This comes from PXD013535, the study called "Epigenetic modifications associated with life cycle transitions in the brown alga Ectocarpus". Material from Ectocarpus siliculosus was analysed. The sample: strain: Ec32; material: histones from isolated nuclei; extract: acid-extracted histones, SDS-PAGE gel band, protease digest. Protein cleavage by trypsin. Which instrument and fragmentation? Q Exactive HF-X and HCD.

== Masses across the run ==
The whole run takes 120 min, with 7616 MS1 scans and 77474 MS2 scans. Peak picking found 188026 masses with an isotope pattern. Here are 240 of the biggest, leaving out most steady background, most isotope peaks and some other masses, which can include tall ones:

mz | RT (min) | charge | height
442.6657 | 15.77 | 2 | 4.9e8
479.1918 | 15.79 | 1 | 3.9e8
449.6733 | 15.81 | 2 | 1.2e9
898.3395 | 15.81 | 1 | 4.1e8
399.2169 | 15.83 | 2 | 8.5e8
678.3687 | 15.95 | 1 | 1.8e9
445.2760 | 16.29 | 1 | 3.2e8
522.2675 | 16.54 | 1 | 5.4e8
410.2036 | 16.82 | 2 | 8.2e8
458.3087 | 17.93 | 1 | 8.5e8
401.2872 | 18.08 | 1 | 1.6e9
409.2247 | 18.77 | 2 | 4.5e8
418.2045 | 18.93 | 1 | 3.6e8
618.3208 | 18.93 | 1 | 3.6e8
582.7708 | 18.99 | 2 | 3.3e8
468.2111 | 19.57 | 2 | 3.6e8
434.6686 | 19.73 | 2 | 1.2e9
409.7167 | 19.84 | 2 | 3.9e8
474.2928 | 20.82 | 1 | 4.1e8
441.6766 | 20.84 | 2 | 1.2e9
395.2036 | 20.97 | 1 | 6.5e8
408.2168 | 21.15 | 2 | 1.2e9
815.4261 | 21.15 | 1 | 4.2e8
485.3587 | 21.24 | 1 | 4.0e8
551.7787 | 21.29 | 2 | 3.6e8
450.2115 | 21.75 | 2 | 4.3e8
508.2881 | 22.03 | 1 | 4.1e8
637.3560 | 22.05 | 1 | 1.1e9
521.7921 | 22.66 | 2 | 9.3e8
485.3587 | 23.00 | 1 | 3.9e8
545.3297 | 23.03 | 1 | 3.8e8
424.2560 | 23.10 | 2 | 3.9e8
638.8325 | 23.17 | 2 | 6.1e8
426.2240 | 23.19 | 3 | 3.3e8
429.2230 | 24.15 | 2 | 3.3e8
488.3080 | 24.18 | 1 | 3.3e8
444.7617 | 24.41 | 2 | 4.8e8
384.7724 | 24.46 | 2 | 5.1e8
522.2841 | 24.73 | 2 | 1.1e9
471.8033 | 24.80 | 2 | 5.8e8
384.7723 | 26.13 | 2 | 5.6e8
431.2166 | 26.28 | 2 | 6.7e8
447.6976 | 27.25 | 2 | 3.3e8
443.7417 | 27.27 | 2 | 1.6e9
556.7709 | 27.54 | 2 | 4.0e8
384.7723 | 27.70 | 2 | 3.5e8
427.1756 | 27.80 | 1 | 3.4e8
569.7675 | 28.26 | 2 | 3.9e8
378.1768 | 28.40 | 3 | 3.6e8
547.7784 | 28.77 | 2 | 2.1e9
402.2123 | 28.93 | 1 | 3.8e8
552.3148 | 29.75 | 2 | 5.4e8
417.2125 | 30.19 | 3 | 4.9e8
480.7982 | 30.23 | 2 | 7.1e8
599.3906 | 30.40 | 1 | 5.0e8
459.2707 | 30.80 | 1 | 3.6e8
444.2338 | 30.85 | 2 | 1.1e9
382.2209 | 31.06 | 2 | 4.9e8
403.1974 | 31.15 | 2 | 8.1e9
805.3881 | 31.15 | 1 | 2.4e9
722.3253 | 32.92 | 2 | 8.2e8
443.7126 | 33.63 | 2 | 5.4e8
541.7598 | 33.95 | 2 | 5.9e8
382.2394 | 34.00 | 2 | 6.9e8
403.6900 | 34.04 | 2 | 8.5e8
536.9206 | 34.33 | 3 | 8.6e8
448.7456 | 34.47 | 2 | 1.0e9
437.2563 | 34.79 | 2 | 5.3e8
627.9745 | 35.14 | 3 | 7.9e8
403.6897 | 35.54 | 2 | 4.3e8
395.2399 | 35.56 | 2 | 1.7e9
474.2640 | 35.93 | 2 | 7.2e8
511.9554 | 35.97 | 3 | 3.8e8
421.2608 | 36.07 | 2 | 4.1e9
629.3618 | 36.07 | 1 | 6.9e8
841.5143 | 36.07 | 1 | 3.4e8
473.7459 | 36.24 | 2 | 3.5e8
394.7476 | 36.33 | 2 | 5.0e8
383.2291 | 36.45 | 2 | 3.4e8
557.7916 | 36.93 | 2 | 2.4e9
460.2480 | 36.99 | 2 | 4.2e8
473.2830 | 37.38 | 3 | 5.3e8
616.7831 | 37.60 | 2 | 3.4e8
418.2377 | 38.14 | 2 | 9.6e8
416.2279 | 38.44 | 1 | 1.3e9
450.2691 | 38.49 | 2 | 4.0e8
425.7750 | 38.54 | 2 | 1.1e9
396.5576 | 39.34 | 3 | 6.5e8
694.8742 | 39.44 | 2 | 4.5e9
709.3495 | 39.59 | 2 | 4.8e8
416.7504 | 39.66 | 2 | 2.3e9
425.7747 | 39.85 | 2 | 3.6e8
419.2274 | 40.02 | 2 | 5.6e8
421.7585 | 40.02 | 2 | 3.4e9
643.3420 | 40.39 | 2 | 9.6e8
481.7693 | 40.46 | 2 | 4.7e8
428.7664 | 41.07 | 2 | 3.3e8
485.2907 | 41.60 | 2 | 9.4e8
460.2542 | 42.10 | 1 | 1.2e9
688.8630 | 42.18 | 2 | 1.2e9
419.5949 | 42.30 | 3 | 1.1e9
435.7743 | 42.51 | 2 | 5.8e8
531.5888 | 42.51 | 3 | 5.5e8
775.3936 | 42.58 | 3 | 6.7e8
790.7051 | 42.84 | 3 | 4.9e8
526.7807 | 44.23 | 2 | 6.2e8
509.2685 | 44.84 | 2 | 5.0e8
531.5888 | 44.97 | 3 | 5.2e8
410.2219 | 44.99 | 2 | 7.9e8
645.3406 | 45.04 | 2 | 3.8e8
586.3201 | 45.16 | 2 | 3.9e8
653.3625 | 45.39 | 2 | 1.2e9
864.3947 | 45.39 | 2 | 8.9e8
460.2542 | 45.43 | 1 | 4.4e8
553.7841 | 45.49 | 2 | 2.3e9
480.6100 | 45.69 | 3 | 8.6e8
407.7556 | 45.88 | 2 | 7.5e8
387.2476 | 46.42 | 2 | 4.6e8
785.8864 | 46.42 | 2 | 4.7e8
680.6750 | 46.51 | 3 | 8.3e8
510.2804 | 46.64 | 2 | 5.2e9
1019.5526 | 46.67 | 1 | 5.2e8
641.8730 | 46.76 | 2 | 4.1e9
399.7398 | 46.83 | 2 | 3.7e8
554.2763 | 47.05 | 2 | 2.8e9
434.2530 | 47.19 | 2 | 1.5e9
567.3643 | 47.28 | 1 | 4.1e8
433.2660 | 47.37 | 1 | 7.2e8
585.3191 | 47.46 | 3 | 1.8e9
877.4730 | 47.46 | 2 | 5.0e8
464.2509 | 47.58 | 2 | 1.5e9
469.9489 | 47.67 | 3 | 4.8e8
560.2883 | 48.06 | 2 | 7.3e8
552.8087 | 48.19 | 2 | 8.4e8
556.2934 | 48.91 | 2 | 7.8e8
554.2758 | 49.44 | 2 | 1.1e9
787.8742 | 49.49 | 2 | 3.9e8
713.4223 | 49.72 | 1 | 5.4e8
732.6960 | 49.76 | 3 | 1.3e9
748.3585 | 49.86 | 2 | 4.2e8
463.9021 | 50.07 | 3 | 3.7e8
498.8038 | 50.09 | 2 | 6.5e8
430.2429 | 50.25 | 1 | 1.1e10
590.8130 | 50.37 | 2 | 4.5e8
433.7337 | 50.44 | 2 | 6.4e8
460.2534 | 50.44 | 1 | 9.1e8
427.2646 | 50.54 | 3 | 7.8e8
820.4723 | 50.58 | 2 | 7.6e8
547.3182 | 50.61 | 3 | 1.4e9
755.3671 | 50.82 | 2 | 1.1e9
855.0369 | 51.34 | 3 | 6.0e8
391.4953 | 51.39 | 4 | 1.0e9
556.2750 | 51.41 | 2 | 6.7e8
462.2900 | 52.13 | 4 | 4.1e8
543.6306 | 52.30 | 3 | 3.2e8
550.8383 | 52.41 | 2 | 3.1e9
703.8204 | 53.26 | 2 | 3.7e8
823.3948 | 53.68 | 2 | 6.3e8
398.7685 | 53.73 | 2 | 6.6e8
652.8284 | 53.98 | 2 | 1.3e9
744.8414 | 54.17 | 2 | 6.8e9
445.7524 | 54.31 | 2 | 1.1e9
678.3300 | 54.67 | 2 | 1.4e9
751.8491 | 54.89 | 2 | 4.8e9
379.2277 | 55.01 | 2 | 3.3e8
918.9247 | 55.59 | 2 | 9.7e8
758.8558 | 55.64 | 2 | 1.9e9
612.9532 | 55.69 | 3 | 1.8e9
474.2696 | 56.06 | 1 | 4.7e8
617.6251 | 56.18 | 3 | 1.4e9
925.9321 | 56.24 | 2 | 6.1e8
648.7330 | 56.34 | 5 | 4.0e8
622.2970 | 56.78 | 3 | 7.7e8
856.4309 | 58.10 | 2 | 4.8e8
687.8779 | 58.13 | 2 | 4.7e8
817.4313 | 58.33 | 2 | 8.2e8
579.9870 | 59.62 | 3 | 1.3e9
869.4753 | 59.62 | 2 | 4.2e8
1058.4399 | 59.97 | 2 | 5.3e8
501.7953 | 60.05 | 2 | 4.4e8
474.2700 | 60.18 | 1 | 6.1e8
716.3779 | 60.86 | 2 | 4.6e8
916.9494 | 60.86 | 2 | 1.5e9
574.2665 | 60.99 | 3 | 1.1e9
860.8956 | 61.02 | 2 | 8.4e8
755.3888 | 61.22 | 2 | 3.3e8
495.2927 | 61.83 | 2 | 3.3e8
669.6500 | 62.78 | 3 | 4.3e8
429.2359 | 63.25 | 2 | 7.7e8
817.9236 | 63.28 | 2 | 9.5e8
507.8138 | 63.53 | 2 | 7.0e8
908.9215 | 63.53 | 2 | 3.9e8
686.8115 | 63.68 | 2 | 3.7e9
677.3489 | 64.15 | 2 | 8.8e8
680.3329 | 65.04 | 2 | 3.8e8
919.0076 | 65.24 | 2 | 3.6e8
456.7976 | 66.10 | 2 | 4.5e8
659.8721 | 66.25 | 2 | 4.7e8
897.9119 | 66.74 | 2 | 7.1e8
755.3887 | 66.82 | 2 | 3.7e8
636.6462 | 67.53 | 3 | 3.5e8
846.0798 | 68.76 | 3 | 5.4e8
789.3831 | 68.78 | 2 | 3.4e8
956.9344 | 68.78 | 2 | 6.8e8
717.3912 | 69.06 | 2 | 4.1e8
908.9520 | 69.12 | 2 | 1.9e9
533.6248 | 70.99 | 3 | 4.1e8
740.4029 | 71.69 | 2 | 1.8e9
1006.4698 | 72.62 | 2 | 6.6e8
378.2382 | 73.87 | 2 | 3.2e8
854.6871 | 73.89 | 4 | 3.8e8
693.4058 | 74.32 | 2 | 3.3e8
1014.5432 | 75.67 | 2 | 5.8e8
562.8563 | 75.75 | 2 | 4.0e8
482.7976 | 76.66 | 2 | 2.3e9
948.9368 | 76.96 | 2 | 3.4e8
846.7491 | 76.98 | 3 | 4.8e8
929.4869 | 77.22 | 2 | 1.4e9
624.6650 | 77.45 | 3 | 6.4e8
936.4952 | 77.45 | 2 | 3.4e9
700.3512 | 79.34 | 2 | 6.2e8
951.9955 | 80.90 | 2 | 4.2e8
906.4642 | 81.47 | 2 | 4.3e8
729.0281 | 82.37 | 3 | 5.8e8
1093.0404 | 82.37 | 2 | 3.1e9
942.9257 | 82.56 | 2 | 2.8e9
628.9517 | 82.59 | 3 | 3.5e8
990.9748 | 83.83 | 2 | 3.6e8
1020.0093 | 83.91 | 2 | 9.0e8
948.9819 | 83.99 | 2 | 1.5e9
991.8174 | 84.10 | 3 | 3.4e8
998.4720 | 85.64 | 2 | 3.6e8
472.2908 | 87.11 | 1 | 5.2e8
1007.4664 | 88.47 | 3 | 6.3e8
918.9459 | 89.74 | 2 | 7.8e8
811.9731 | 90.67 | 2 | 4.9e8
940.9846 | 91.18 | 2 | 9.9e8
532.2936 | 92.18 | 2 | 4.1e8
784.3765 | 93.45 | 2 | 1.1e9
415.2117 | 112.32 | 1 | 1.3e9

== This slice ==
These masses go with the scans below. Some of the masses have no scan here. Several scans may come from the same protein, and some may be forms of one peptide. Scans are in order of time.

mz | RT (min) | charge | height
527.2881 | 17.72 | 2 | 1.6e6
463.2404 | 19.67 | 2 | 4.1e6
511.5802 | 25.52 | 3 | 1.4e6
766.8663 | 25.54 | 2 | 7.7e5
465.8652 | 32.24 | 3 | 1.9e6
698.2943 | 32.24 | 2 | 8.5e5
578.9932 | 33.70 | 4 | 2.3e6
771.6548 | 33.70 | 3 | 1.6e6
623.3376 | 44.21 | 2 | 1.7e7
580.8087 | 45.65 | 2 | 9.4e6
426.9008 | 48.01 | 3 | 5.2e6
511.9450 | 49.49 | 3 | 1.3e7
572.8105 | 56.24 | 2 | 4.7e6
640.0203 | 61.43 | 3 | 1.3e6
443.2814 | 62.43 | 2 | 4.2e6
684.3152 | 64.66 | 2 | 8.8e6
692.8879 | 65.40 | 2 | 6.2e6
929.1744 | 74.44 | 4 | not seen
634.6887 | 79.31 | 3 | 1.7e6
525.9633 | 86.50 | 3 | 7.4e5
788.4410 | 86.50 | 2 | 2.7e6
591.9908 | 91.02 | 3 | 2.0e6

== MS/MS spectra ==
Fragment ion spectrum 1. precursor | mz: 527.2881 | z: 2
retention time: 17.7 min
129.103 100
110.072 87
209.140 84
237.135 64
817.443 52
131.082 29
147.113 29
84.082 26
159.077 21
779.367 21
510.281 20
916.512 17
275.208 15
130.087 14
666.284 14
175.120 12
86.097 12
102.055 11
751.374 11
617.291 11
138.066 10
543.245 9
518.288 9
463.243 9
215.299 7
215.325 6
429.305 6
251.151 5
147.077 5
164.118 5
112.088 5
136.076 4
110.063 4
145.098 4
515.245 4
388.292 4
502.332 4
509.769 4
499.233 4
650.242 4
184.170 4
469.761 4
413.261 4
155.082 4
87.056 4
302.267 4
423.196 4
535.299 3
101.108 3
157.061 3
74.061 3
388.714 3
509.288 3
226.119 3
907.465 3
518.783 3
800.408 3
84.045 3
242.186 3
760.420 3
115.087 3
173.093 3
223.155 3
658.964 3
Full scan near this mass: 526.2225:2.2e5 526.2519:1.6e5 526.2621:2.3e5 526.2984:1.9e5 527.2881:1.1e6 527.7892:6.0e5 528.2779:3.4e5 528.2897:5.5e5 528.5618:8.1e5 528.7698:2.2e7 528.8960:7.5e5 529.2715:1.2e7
Fragment matches:
y1-H2O	129.103
H immonium	110.072
a2	209.140
b2	237.135
y7	817.443
y1	147.113
K-NH3 immonium	84.082
b7	779.367
y8	916.512
y2	275.208
y1-NH3	130.087
b6	666.284
L/I immonium	86.097
E immonium	102.055
a7	751.374
precursor-H2O 2+	518.288
y3	388.292
y4	502.332
N immonium	87.056
b4	423.196
K immonium	101.108
b8	907.465
y7-NH3	800.408
E-H2O immonium	84.045
internal LK	242.186
y6	760.420
Best match: HVGEENLKK
Match confidence: 0.99

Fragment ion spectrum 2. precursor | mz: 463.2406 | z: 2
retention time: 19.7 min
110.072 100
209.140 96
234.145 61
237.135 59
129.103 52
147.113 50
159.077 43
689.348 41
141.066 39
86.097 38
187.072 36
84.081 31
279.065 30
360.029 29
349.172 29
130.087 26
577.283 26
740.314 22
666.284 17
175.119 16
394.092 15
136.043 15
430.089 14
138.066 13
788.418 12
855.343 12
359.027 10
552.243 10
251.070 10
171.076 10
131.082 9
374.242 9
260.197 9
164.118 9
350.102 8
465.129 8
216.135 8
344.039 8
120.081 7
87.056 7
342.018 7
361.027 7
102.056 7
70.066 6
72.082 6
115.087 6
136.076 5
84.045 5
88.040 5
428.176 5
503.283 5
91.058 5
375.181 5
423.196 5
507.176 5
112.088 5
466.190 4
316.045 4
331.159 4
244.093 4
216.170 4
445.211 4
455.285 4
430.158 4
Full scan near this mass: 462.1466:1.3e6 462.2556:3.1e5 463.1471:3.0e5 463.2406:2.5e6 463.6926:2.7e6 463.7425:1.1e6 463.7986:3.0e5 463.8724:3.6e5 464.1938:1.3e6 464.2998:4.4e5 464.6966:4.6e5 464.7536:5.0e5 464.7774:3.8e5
Relative to scan 1, the neutral mass is about 128.10 Da lighter. Recurring here: that scan's b2, b4, b6 and y1. Moved by the same mass: scan 1's y3 to 260.197 (y2 here), y4 to 374.242 (y3 here), y7 to 689.348 (y6 here), y8 to 788.418 (y7 here).
Fragment matches:
H immonium	110.072
a2	209.140
b2	237.135
y1-H2O	129.103
y1	147.113
internal GE-CO	159.077
y6	689.348
L/I immonium	86.097
internal GE	187.072
K-NH3 immonium	84.081
y1-NH3	130.087
b6	666.284
y7	788.418
b5	552.243
y3	374.242
y2	260.197
N immonium	87.056
E immonium	102.056
V immonium	72.082
E-H2O immonium	84.045
y4	503.283
b4	423.196
internal EN	244.093
internal GEEN	430.158
Best match: HVGEENLK
Match confidence: 0.99

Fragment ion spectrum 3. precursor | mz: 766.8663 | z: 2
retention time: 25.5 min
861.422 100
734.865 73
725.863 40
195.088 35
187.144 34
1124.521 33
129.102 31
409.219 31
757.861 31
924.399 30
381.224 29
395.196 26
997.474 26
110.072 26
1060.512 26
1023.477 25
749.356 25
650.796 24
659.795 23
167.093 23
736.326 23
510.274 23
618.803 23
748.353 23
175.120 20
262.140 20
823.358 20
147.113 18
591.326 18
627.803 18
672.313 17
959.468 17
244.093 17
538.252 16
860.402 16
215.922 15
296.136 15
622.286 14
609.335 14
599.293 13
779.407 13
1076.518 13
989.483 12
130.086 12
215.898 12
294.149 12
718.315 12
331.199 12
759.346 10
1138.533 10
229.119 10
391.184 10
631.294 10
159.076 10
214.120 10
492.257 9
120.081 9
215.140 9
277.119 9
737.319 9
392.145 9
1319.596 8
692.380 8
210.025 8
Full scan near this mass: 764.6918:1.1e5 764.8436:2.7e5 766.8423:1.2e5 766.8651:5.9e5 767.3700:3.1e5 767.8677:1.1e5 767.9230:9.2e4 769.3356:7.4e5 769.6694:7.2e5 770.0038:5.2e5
Fragment matches:
precursor-CH4SO 2+	734.865
a2	187.144
y10	1124.521
y1-H2O	129.102
b4	409.219
precursor-H2O 2+	757.861
y8	924.399
a4	381.224
y3	395.196
H immonium	110.072
y10-CH4SO	1060.512
y9	1023.477
y12-H2O 2+	650.796
y12 2+	659.795
y6	736.326
b5	510.274
y7	823.358
y1	147.113
b6-H2O	591.326
y12-CH4SO 2+	627.803
y9-CH4SO	959.468
y8-CH4SO	860.402
internal GHT	296.136
y11-H2O 2+	622.286
b6	609.335
y11-CH4SO 2+	599.293
b8-H2O	779.407
y1-NH3	130.086
y2	294.149
y6-H2O	718.315
y3-CH4SO	331.199
b11	1138.533
y11 2+	631.294
b5-H2O	492.257
b2	215.140
y2-NH3	277.119
b7-H2O	692.380
Best match: TIGHTVTSPEDTM[+15.9949]K
Match confidence: 0.99

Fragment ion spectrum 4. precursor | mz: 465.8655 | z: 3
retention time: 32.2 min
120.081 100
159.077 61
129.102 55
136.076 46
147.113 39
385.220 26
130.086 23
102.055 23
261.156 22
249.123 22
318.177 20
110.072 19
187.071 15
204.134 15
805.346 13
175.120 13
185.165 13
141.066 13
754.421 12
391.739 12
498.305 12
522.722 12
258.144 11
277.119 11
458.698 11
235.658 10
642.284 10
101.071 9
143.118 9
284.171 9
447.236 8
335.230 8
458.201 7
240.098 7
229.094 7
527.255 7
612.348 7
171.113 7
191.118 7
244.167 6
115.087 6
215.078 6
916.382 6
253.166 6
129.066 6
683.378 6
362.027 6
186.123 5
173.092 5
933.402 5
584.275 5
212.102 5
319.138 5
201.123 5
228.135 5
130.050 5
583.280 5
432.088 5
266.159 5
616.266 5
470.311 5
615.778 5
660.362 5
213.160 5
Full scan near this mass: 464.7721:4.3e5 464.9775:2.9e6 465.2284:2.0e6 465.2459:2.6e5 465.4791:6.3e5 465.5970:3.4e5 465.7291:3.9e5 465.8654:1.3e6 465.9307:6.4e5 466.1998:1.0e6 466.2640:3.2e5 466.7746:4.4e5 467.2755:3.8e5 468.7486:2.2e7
Fragment matches:
F immonium	120.081
a2	159.077
y1-H2O	129.102
Y immonium	136.076
y1	147.113
y1-NH3	130.086
E immonium	102.055
internal FE-CO	249.123
H immonium	110.072
b2	187.071
y6	805.346
y8-H2O 2+	522.722
internal FE	277.119
y7-NH3 2+	458.698
y5	642.284
Q immonium	101.071
y2	284.171
y7-H2O 2+	458.201
y4	527.255
y7-NH3	916.382
y7	933.402
y2-H2O	266.159
Best match: DAFEQYDNEHK
Match confidence: 0.99

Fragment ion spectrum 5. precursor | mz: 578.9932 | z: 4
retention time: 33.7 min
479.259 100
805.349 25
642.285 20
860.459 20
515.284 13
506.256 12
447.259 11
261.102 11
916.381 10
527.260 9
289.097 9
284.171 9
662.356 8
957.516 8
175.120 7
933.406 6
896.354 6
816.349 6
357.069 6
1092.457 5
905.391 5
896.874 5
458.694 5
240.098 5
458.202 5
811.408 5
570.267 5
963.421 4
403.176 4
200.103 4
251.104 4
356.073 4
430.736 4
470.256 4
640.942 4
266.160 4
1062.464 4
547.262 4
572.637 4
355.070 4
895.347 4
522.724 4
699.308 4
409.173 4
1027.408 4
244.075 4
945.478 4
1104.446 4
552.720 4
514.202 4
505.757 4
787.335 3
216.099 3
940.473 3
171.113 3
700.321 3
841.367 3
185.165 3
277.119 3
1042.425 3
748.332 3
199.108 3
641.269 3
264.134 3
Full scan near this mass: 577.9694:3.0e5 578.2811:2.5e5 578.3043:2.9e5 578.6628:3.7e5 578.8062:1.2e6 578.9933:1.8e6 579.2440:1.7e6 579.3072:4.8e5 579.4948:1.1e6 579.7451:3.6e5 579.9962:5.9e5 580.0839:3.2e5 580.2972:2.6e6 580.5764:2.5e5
Compared with scan 4, this peptide measures about 917.37 Da heavier. The peaks in common include that scan's y2, y4, y5, y6 and y7. Moved by the same mass: that scan's b2 to 1104.446 (b9 here).
Fragment matches:
y6	805.349
y5	642.285
a2	261.102
y7-NH3	916.381
y4	527.260
b2	289.097
y2	284.171
y7	933.406
y14 2+	905.391
y14-NH3 2+	896.874
y7-NH3 2+	458.694
y7-H2O 2+	458.202
y6 2+	403.176
y2-H2O	266.160
y8	1062.464
y8-H2O 2+	522.724
b9	1104.446
b9 2+	552.720
y6-H2O	787.335
y4 2+	264.134
Best match: NC[+71.0371]SQEERDAFEQYDNEHK
Match confidence: 0.75

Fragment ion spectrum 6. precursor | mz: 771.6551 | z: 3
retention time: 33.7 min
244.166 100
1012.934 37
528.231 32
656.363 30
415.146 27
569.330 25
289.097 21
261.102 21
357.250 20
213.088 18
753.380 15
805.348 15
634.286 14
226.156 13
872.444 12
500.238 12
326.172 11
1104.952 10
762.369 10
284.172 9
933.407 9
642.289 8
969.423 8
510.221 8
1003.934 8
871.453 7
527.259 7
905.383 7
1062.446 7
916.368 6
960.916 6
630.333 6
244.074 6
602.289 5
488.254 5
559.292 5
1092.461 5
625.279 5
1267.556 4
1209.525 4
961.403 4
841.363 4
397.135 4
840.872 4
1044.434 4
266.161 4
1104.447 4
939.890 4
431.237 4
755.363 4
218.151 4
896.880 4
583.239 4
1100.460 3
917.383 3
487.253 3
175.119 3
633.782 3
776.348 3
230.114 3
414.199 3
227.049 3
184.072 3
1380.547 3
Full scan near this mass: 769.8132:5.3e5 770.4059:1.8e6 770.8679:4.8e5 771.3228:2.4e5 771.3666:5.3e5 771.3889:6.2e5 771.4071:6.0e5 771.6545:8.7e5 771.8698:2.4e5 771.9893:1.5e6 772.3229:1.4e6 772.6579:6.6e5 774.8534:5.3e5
Compared with scan 4, the neutral mass is about 917.37 Da heavier. Recurring here: that scan's y2, y4, y5, y6 and y7. Shifted by that mass: scan 4's b2 to 1104.447 (b9 here).
Fragment matches:
y16 2+	1012.934
b2	289.097
a2	261.102
y6	805.348
y2	284.172
y7	933.407
y5	642.289
y15 2+	969.423
y4-NH3	510.221
y16-H2O 2+	1003.934
y4	527.259
y14 2+	905.383
y8	1062.446
y7-NH3	916.368
y15-NH3 2+	960.916
y9	1209.525
y13 2+	840.872
y8-H2O	1044.434
y2-H2O	266.161
b9	1104.447
y14-NH3 2+	896.880
y12 2+	776.348
b11	1380.547
Best match: NC[+71.0371]SQEERDAFEQYDNEHK
Match confidence: 0.75

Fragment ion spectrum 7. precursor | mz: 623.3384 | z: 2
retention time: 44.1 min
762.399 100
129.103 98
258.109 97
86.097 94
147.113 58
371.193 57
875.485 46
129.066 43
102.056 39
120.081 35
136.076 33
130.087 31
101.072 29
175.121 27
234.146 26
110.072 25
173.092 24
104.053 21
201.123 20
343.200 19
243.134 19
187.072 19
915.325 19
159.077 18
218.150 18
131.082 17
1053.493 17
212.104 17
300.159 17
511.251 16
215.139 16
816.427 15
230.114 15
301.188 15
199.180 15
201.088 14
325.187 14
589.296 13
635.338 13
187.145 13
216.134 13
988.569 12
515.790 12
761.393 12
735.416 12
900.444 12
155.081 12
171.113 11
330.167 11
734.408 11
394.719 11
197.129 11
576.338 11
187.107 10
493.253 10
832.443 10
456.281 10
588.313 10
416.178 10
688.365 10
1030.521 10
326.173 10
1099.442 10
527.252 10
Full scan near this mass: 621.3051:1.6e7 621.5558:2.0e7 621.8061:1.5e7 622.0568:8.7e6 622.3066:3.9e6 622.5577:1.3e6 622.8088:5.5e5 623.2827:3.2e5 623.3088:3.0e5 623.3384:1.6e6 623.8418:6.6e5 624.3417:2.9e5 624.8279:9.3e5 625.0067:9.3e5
Fragment matches:
y7	762.399
y1-H2O	129.103
b3	258.109
L/I immonium	86.097
y1	147.113
b4	371.193
y8	875.485
b2	129.066
E immonium	102.056
y1-NH3	130.087
a2	101.072
y2	234.146
internal IS	201.123
a4	343.200
internal EL	243.134
internal GE	187.072
internal GE-CO	159.077
internal GEL	300.159
internal TI	215.139
a3	230.114
internal TI-CO	187.145
y2-H2O	216.134
y9	988.569
internal IG	171.113
internal TI-H2O	197.129
y5	576.338
internal GEQT	416.178
Best match: AGELIGEQTISK
Match confidence: 0.99

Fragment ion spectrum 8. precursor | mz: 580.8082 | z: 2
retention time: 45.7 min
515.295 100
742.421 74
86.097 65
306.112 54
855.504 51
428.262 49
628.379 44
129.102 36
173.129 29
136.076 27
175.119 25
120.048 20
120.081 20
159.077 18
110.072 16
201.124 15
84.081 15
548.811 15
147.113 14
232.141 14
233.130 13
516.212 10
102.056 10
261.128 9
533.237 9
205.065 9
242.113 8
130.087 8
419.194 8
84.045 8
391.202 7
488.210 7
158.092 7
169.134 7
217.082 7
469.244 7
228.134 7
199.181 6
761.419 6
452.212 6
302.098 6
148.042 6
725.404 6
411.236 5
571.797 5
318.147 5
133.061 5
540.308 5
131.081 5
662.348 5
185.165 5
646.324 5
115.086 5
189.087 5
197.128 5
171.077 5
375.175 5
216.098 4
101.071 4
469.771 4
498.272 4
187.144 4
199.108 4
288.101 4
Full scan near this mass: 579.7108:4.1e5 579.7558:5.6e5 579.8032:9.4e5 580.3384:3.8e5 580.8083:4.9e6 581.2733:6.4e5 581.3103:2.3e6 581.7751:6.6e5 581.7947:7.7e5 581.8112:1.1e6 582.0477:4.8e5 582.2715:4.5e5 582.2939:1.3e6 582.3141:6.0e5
Fragment matches:
y5	515.295
y7	742.421
L/I immonium	86.097
b3	306.112
y8	855.504
y4	428.262
y6	628.379
internal IS-CO	173.129
y1	175.119
b2	159.077
internal IS	201.124
precursor-CH4SO 2+	548.811
y2	232.141
internal M[+15.9949]L-CO	233.130
b5-NH3	516.212
internal M[+15.9949]L	261.128
b5	533.237
internal GM[+15.9949]	205.065
b3-CH4SO	242.113
b4	419.194
a4	391.202
y1-NH3	158.092
internal PV-CO	169.134
b5-CH4SO	469.244
internal LN	228.134
y4-NH3	411.236
precursor-H2O 2+	571.797
internal GM[+15.9949]L	318.147
a2	131.081
b6	646.324
internal PV	197.128
y5-NH3	498.272
b3-H2O	288.101
Best match: TGM[+15.9949]LNISPVGR
Match confidence: 0.99

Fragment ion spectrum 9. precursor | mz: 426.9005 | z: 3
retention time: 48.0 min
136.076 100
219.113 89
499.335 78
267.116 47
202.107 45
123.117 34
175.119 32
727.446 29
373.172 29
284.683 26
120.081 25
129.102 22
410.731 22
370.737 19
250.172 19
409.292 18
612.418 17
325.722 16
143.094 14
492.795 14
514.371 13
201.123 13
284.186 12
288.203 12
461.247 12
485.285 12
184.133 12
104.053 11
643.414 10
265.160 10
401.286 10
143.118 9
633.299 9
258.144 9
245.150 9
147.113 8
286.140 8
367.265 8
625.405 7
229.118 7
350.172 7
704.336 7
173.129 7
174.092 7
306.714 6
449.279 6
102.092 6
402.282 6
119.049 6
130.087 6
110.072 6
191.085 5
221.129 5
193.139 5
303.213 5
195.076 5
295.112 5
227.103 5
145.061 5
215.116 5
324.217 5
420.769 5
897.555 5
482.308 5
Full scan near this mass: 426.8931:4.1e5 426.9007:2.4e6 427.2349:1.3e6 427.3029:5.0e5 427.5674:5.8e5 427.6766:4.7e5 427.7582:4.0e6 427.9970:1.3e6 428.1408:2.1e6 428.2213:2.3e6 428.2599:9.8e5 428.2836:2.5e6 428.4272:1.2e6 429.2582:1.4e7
Fragment matches:
Y immonium	136.076
y4	499.335
a2	267.116
y1	175.119
y6	727.446
internal SGID	373.172
y4 2+	250.172
y5	612.418
y9 2+	492.795
M immonium	104.053
internal SGI	258.144
internal GID	286.140
y5 2+	306.714
y8 2+	449.279
y3	402.282
y2	303.213
b2	295.112
y7 2+	420.769
y8	897.555
y4-NH3	482.308
Best match: YMSGIDIPVKR
Match confidence: 0.99

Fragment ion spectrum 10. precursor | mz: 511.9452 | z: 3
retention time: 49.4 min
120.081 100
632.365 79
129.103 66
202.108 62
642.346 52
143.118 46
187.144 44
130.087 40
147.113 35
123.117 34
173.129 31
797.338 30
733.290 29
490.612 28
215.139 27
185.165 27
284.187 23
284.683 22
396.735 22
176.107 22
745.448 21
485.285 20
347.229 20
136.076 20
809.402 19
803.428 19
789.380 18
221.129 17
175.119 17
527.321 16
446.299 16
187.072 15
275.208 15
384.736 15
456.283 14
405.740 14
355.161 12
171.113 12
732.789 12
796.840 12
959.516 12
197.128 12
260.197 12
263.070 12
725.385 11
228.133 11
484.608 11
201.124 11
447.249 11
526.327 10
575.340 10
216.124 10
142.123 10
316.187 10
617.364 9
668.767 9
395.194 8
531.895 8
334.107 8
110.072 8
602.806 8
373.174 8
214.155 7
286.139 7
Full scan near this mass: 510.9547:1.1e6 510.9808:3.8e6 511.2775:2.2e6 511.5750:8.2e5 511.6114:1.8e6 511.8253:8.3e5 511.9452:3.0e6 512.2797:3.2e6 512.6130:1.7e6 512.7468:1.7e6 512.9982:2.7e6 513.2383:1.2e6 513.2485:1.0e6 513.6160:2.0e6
Fragment matches: no assignments
Best match: unknown

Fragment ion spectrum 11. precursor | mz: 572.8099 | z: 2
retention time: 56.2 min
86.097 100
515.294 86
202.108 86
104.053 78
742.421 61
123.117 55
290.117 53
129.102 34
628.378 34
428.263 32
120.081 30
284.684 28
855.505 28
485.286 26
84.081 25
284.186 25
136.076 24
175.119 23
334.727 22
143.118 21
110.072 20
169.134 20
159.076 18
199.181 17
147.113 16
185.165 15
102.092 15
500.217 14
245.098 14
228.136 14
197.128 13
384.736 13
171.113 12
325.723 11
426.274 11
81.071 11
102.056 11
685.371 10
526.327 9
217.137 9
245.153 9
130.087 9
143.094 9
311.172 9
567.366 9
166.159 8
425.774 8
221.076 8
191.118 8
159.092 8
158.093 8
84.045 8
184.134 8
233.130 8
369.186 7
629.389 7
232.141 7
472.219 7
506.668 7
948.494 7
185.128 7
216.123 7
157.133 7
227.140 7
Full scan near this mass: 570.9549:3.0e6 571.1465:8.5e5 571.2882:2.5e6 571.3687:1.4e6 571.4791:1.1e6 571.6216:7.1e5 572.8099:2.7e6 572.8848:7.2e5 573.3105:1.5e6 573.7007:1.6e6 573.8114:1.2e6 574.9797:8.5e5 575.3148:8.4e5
Against scan 8, the neutral mass is about 16.00 Da lighter. Recurring here: scan 8's b2, y1, y2, y4, y5, y6, y7 and y8. Shifted by that mass: that scan's b3 to 290.117.
Fragment matches:
L/I immonium	86.097
y5	515.294
M immonium	104.053
y7	742.421
b3	290.117
y6	628.378
y4	428.263
y8	855.505
y1	175.119
internal PV-CO	169.134
b2	159.076
b5-NH3	500.217
internal LN	228.136
internal PV	197.128
y1-NH3	158.093
y2	232.141
Best match: TGMLNISPVGR
Match confidence: 0.99

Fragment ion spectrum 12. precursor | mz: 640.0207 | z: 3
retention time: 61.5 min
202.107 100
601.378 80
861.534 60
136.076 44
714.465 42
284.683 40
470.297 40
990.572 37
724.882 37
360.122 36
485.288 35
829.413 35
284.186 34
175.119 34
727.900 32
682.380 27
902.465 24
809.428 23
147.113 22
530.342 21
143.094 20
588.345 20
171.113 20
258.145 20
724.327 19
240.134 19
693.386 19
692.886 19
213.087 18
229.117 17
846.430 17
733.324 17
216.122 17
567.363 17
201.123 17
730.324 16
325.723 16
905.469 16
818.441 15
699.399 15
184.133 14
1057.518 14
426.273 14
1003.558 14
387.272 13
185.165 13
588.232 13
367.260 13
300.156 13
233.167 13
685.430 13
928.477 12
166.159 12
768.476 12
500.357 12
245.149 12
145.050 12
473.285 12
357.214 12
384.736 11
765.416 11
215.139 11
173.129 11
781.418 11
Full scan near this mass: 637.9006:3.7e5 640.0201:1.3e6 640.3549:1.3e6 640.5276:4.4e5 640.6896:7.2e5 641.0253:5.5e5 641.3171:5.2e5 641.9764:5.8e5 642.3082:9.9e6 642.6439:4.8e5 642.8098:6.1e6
Fragment matches:
y5	601.378
y7	861.534
y6	714.465
b4	470.297
y8	990.572
y12 2+	724.882
internal PDM[+15.9949]	360.122
b7	829.413
b6	682.380
y1	147.113
y4	530.342
b2	258.145
b2-H2O	240.134
y12-CH4SO 2+ iso1	693.386
y12-CH4SO 2+	692.886
b9	1057.518
internal PDM[+15.9949]VE	588.232
b8	928.477
b3	357.214
b7-CH4SO	765.416
y13 2+	781.418
Best match: KEVLPDM[+15.9949]VEFIANLRK
Match confidence: 0.99

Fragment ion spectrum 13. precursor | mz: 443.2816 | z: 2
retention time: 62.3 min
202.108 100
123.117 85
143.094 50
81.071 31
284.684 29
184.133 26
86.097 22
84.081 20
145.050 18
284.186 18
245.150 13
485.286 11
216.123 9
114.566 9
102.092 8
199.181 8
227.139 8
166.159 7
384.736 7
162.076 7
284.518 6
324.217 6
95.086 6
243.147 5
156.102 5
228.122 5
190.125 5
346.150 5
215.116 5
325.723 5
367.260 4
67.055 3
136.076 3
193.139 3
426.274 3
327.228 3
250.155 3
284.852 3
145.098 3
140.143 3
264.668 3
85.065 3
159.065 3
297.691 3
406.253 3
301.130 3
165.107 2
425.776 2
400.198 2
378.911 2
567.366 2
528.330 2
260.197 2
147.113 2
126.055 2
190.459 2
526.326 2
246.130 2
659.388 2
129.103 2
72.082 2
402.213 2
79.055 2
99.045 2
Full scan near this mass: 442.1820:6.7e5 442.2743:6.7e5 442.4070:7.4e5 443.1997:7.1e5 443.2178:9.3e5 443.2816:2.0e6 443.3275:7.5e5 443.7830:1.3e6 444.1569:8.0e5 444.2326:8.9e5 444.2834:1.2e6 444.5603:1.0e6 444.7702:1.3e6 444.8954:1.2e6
Fragment matches:
L/I immonium	86.097
K-NH3 immonium	84.081
a2	199.181
y4-NH3 2+	264.668
y2	260.197
y1	147.113
y5	659.388
y1-H2O	129.103
V immonium	72.082
Best match: IINWVLK
Match confidence: 0.90

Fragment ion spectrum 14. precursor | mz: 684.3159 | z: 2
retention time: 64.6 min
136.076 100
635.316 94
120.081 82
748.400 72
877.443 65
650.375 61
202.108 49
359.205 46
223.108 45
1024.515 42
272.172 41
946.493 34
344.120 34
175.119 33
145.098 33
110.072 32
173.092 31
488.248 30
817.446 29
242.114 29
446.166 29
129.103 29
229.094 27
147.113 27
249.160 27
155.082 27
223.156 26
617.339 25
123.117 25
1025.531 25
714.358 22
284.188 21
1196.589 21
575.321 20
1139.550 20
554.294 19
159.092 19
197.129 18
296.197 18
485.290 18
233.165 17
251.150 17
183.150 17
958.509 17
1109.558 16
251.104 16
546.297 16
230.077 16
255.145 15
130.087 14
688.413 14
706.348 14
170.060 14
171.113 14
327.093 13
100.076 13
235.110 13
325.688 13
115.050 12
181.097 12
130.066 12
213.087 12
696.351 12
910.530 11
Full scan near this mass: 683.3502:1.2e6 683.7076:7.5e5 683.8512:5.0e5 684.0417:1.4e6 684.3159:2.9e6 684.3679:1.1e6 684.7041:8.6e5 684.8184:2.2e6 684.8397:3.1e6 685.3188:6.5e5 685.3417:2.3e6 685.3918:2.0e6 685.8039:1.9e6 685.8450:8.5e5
Fragment matches:
y5	635.316
F immonium	120.081
y6	748.400
y7	877.443
y3	359.205
y8	1024.515
y2	272.172
b4	344.120
y1	175.119
y4	488.248
b3	229.094
y9	1139.550
y2-NH3	255.145
b4-NH3	327.093
b2	115.050
Best match: GGNDFEIFESPR
Match confidence: 0.99

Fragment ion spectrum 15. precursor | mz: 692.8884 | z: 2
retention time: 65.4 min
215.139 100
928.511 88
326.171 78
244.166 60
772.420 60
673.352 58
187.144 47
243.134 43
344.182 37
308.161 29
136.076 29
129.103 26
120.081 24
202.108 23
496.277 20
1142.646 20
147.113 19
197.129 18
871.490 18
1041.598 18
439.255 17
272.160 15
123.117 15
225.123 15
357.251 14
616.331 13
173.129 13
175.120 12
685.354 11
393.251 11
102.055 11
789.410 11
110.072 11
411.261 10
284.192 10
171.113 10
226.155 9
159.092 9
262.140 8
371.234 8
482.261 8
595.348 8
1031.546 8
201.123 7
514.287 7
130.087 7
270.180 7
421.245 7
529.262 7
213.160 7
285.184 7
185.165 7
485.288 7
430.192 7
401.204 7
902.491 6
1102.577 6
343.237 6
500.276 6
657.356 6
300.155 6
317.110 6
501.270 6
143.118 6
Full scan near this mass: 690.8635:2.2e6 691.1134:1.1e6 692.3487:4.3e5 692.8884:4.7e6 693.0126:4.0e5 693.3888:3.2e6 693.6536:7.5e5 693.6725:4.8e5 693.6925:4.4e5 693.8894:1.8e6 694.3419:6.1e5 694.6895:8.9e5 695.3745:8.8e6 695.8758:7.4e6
Fragment matches:
a2	215.139
y10	928.511
b3-H2O	326.171
y2	244.166
y8	772.420
y7	673.352
b2	243.134
b3	344.182
y1-H2O	129.103
b5-H2O	496.277
y12	1142.646
y1	147.113
y9	871.490
y11	1041.598
b4-H2O	439.255
internal TIG	272.160
b2-H2O	225.123
y3	357.251
y6	616.331
a1	102.055
internal IG	171.113
y2-H2O	226.155
b6-H2O	595.348
b5	514.287
y1-NH3	130.087
internal IGV	270.180
internal GGSD	317.110
internal IG-CO	143.118
Best match: EITIGVVGGSDLPK
Match confidence: 0.99

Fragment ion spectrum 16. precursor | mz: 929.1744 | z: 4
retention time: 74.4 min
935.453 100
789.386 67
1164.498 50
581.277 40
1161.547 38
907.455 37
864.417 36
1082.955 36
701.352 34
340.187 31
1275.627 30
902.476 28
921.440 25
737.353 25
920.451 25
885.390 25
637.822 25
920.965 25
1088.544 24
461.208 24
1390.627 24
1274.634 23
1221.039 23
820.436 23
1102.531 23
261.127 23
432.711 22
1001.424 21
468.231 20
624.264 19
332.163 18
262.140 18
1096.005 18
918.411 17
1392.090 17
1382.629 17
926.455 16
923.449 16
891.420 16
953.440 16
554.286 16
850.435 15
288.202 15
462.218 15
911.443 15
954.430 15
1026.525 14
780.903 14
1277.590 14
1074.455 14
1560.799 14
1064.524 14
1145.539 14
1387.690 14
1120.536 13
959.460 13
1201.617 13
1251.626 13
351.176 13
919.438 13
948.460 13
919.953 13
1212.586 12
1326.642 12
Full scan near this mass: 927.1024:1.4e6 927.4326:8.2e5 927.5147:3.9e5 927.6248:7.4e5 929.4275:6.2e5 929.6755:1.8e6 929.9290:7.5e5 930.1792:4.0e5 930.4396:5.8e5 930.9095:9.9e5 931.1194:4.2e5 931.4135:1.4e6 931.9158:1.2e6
Fragment matches: no assignments
Best match: no reliable match

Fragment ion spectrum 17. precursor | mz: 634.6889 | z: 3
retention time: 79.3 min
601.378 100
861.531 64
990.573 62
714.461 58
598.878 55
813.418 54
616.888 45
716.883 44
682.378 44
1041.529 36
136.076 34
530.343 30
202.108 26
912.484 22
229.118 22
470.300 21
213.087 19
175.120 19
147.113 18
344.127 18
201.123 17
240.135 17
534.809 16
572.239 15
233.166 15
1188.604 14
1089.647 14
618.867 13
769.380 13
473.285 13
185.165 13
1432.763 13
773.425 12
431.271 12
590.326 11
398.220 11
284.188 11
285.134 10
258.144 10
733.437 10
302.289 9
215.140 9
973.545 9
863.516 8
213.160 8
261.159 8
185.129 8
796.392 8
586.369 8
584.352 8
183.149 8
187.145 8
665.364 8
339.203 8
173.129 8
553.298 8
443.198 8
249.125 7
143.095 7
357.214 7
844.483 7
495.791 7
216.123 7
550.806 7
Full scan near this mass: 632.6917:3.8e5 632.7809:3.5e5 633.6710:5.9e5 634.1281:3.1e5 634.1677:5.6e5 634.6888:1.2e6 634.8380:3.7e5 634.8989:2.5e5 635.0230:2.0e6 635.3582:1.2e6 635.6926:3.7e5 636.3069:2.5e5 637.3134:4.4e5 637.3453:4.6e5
Compared with scan 12, this peptide measures about 16.00 Da lighter. Shared peaks include that scan's b4, b6, y1, y4, y5, y6, y7 and y8. Shifted by that mass, divided by the ion's charge: scan 12's b7 to 813.418, b8 to 912.484, b9 to 1041.529, y12 2+ to 716.883, y13 2+ to 773.425.
Fragment matches:
y5	601.378
y7	861.531
y8	990.573
y6	714.461
b7	813.418
y12 2+	716.883
b6	682.378
b9	1041.529
y4	530.343
b8	912.484
internal EV	229.118
b4	470.300
internal PD	213.087
y1	147.113
internal PDM	344.127
internal EV-CO	201.123
b2-H2O	240.135
internal PDMVE	572.239
internal FI-CO	233.166
b10	1188.604
y9	1089.647
internal VL-CO	185.165
y12	1432.763
y13 2+	773.425
y7 2+	431.271
b2	258.144
y8-NH3	973.545
internal VL	213.160
internal FI	261.159
internal IA	185.129
b7-NH3	796.392
y5-NH3	584.352
b3-H2O	339.203
internal PDMV	443.198
b3	357.214
y8 2+	495.791
Best match: KEVLPDMVEFIANLRK
Match confidence: 0.99

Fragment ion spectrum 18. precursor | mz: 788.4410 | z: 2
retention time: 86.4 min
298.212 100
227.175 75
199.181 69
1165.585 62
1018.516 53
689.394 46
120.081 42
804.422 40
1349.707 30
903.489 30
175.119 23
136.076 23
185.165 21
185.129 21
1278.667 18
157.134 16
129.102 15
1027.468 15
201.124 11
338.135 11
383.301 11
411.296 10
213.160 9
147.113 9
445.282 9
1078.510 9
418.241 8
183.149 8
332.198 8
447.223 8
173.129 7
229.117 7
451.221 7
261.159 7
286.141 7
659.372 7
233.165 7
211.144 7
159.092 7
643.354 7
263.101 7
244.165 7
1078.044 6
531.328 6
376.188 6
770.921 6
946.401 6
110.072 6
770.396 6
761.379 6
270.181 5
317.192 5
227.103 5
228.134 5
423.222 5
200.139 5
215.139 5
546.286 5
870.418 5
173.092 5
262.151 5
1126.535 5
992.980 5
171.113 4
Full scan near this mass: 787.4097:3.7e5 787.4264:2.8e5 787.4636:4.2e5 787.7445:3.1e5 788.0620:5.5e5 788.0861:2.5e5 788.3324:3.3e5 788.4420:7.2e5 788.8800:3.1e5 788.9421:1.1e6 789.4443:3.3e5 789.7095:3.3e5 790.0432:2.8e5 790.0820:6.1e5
Fragment matches:
b3	298.212
b2	227.175
a2	199.181
y11	1165.585
y10	1018.516
y7	689.394
F immonium	120.081
y8	804.422
y13	1349.707
y9	903.489
y1	175.119
internal IA	185.129
y12	1278.667
internal IA-CO	157.134
a4	383.301
b4	411.296
internal IALF	445.282
y4	418.241
internal ALF	332.198
internal ALFD	447.223
internal LF	261.159
internal LF-CO	233.165
internal FD	263.101
y5	531.328
internal LFD	376.188
y3	317.192
internal TL	215.139
internal TA	173.092
Best match: IIALFDVDGTLTAAR
Match confidence: 0.99

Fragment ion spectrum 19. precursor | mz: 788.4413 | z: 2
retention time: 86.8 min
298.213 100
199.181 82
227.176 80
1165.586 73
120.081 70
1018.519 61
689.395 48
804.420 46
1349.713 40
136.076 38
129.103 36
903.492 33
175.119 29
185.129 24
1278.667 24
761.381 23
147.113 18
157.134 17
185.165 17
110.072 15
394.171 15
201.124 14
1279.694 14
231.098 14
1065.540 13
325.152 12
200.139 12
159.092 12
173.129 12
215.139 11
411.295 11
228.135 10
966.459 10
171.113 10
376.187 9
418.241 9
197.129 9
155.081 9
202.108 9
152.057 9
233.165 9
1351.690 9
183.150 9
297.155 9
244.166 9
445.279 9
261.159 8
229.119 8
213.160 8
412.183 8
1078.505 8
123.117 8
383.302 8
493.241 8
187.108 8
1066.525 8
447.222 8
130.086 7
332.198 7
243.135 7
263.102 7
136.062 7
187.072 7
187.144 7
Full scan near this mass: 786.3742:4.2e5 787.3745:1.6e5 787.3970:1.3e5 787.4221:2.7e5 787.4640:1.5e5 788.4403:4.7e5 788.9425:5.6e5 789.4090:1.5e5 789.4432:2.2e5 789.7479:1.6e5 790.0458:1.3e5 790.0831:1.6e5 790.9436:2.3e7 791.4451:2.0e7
The same precursor as scan 18 and at about the same time. Shared peaks include that scan's y4, y7, y8, y9, y10, y11, y12 and y13.
Fragment matches:
b3	298.213
a2	199.181
b2	227.176
y11	1165.586
F immonium	120.081
y10	1018.519
y7	689.395
y8	804.420
y13	1349.713
y9	903.492
y1	175.119
internal IA	185.129
y12	1278.667
internal IA-CO	157.134
internal TL	215.139
b4	411.295
internal LFD	376.187
y4	418.241
internal TL-H2O	197.129
internal LF-CO	233.165
internal IALF	445.279
internal LF	261.159
a4	383.302
internal ALFD	447.222
internal ALF	332.198
internal FD	263.102
internal TL-CO	187.144
Best match: IIALFDVDGTLTAAR
Match confidence: 0.99

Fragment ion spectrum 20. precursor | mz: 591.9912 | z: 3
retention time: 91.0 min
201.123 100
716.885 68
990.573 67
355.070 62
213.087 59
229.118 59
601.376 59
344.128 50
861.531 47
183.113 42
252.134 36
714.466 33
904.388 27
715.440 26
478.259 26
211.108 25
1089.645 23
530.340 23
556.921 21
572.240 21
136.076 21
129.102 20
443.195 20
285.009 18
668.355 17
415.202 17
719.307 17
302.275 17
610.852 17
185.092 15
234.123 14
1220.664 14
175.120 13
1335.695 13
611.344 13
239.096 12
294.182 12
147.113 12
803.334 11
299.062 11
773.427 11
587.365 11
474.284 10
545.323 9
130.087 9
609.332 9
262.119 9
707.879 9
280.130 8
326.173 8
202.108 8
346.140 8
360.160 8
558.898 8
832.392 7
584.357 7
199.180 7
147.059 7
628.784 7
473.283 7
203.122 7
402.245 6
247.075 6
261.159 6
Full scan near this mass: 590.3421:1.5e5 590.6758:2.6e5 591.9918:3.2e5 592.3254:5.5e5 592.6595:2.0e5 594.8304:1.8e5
Relative to scan 17, this peptide measures about 128.09 Da lighter. Shared peaks include scan 17's y4, y5, y6, y7, y8, y9, y12 2+ and y13 2+. Moved by the same mass: scan 17's b3 to 229.118 (b2 here).
Fragment matches:
a2	201.123
y12 2+	716.885
y8	990.573
internal PD	213.087
b2	229.118
y5	601.376
internal PDM	344.128
y7	861.531
y6	714.466
y12 3+	478.259
b2-H2O	211.108
y9	1089.645
y4	530.340
internal PDMVE	572.240
y1-H2O	129.102
internal PDMV	443.195
y11 2+	668.355
internal PDMVEF	719.307
y10 2+	610.852
internal PD-CO	185.092
y10	1220.664
y11	1335.695
y1	147.113
y13 2+	773.427
y9 2+	545.323
y1-NH3	130.087
y12-H2O 2+	707.879
internal LPD	326.173
internal MVE	360.160
y5-NH3	584.357
internal DM	247.075
internal FI	261.159
Best match: EVLPDMVEFIANLRK
Match confidence: 0.99

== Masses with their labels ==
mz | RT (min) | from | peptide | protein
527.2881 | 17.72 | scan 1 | HVGEENLKK | Phosphomannomutase (D7FWW3)
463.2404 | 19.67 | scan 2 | HVGEENLK | Phosphomannomutase (D7FWW3)
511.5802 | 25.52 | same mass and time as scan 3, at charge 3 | TIGHTVTSPEDTM[+15.9949]K | Phosphomannomutase (D7FWW3)
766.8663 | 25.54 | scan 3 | TIGHTVTSPEDTM[+15.9949]K | Phosphomannomutase (D7FWW3)
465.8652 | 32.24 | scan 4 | DAFEQYDNEHK | Phosphomannomutase (D7FWW3)
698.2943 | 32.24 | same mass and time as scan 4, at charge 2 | DAFEQYDNEHK | Phosphomannomutase (D7FWW3)
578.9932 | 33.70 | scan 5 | NC[+71.0371]SQEERDAFEQYDNEHK (uncertain) | Phosphomannomutase (D7FWW3), if the peptide is right
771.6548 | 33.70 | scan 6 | NC[+71.0371]SQEERDAFEQYDNEHK (uncertain) | Phosphomannomutase (D7FWW3), if the peptide is right
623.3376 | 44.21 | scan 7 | AGELIGEQTISK | Phosphomannomutase (D7FWW3)
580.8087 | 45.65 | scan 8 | TGM[+15.9949]LNISPVGR | Phosphomannomutase (D7FWW3)
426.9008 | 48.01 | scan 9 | YMSGIDIPVKR | Phosphomannomutase (D7FWW3)
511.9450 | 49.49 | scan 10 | not assigned | -
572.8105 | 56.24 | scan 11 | TGMLNISPVGR | Phosphomannomutase (D7FWW3)
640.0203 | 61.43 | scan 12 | KEVLPDM[+15.9949]VEFIANLRK | Phosphomannomutase (D7FWW3)
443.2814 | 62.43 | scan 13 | IINWVLK | Phosphomannomutase (D7FWW3)
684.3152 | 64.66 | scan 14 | GGNDFEIFESPR | Phosphomannomutase (D7FWW3)
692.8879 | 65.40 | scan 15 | EITIGVVGGSDLPK | Phosphomannomutase (D7FWW3)
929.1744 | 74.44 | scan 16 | not assigned | -
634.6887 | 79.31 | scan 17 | KEVLPDMVEFIANLRK | Phosphomannomutase (D7FWW3)
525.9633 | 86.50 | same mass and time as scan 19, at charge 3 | IIALFDVDGTLTAAR | Phosphomannomutase (D7FWW3)
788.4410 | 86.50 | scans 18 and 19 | IIALFDVDGTLTAAR | Phosphomannomutase (D7FWW3)
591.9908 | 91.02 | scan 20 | EVLPDMVEFIANLRK | Phosphomannomutase (D7FWW3)

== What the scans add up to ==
- Scans 1, 2, 3, 4, 7, 8, 9, 11, 12, 13, 14, 15, 17, 18, 19 and 20: 13 peptides of Phosphomannomutase (Esi_0315_0030, D7FWW3). These scans cover residues 8-52, 79-117, 125-135, 143-153 and 217-242 of its 252 residues. Scans 5 and 6 may belong here too.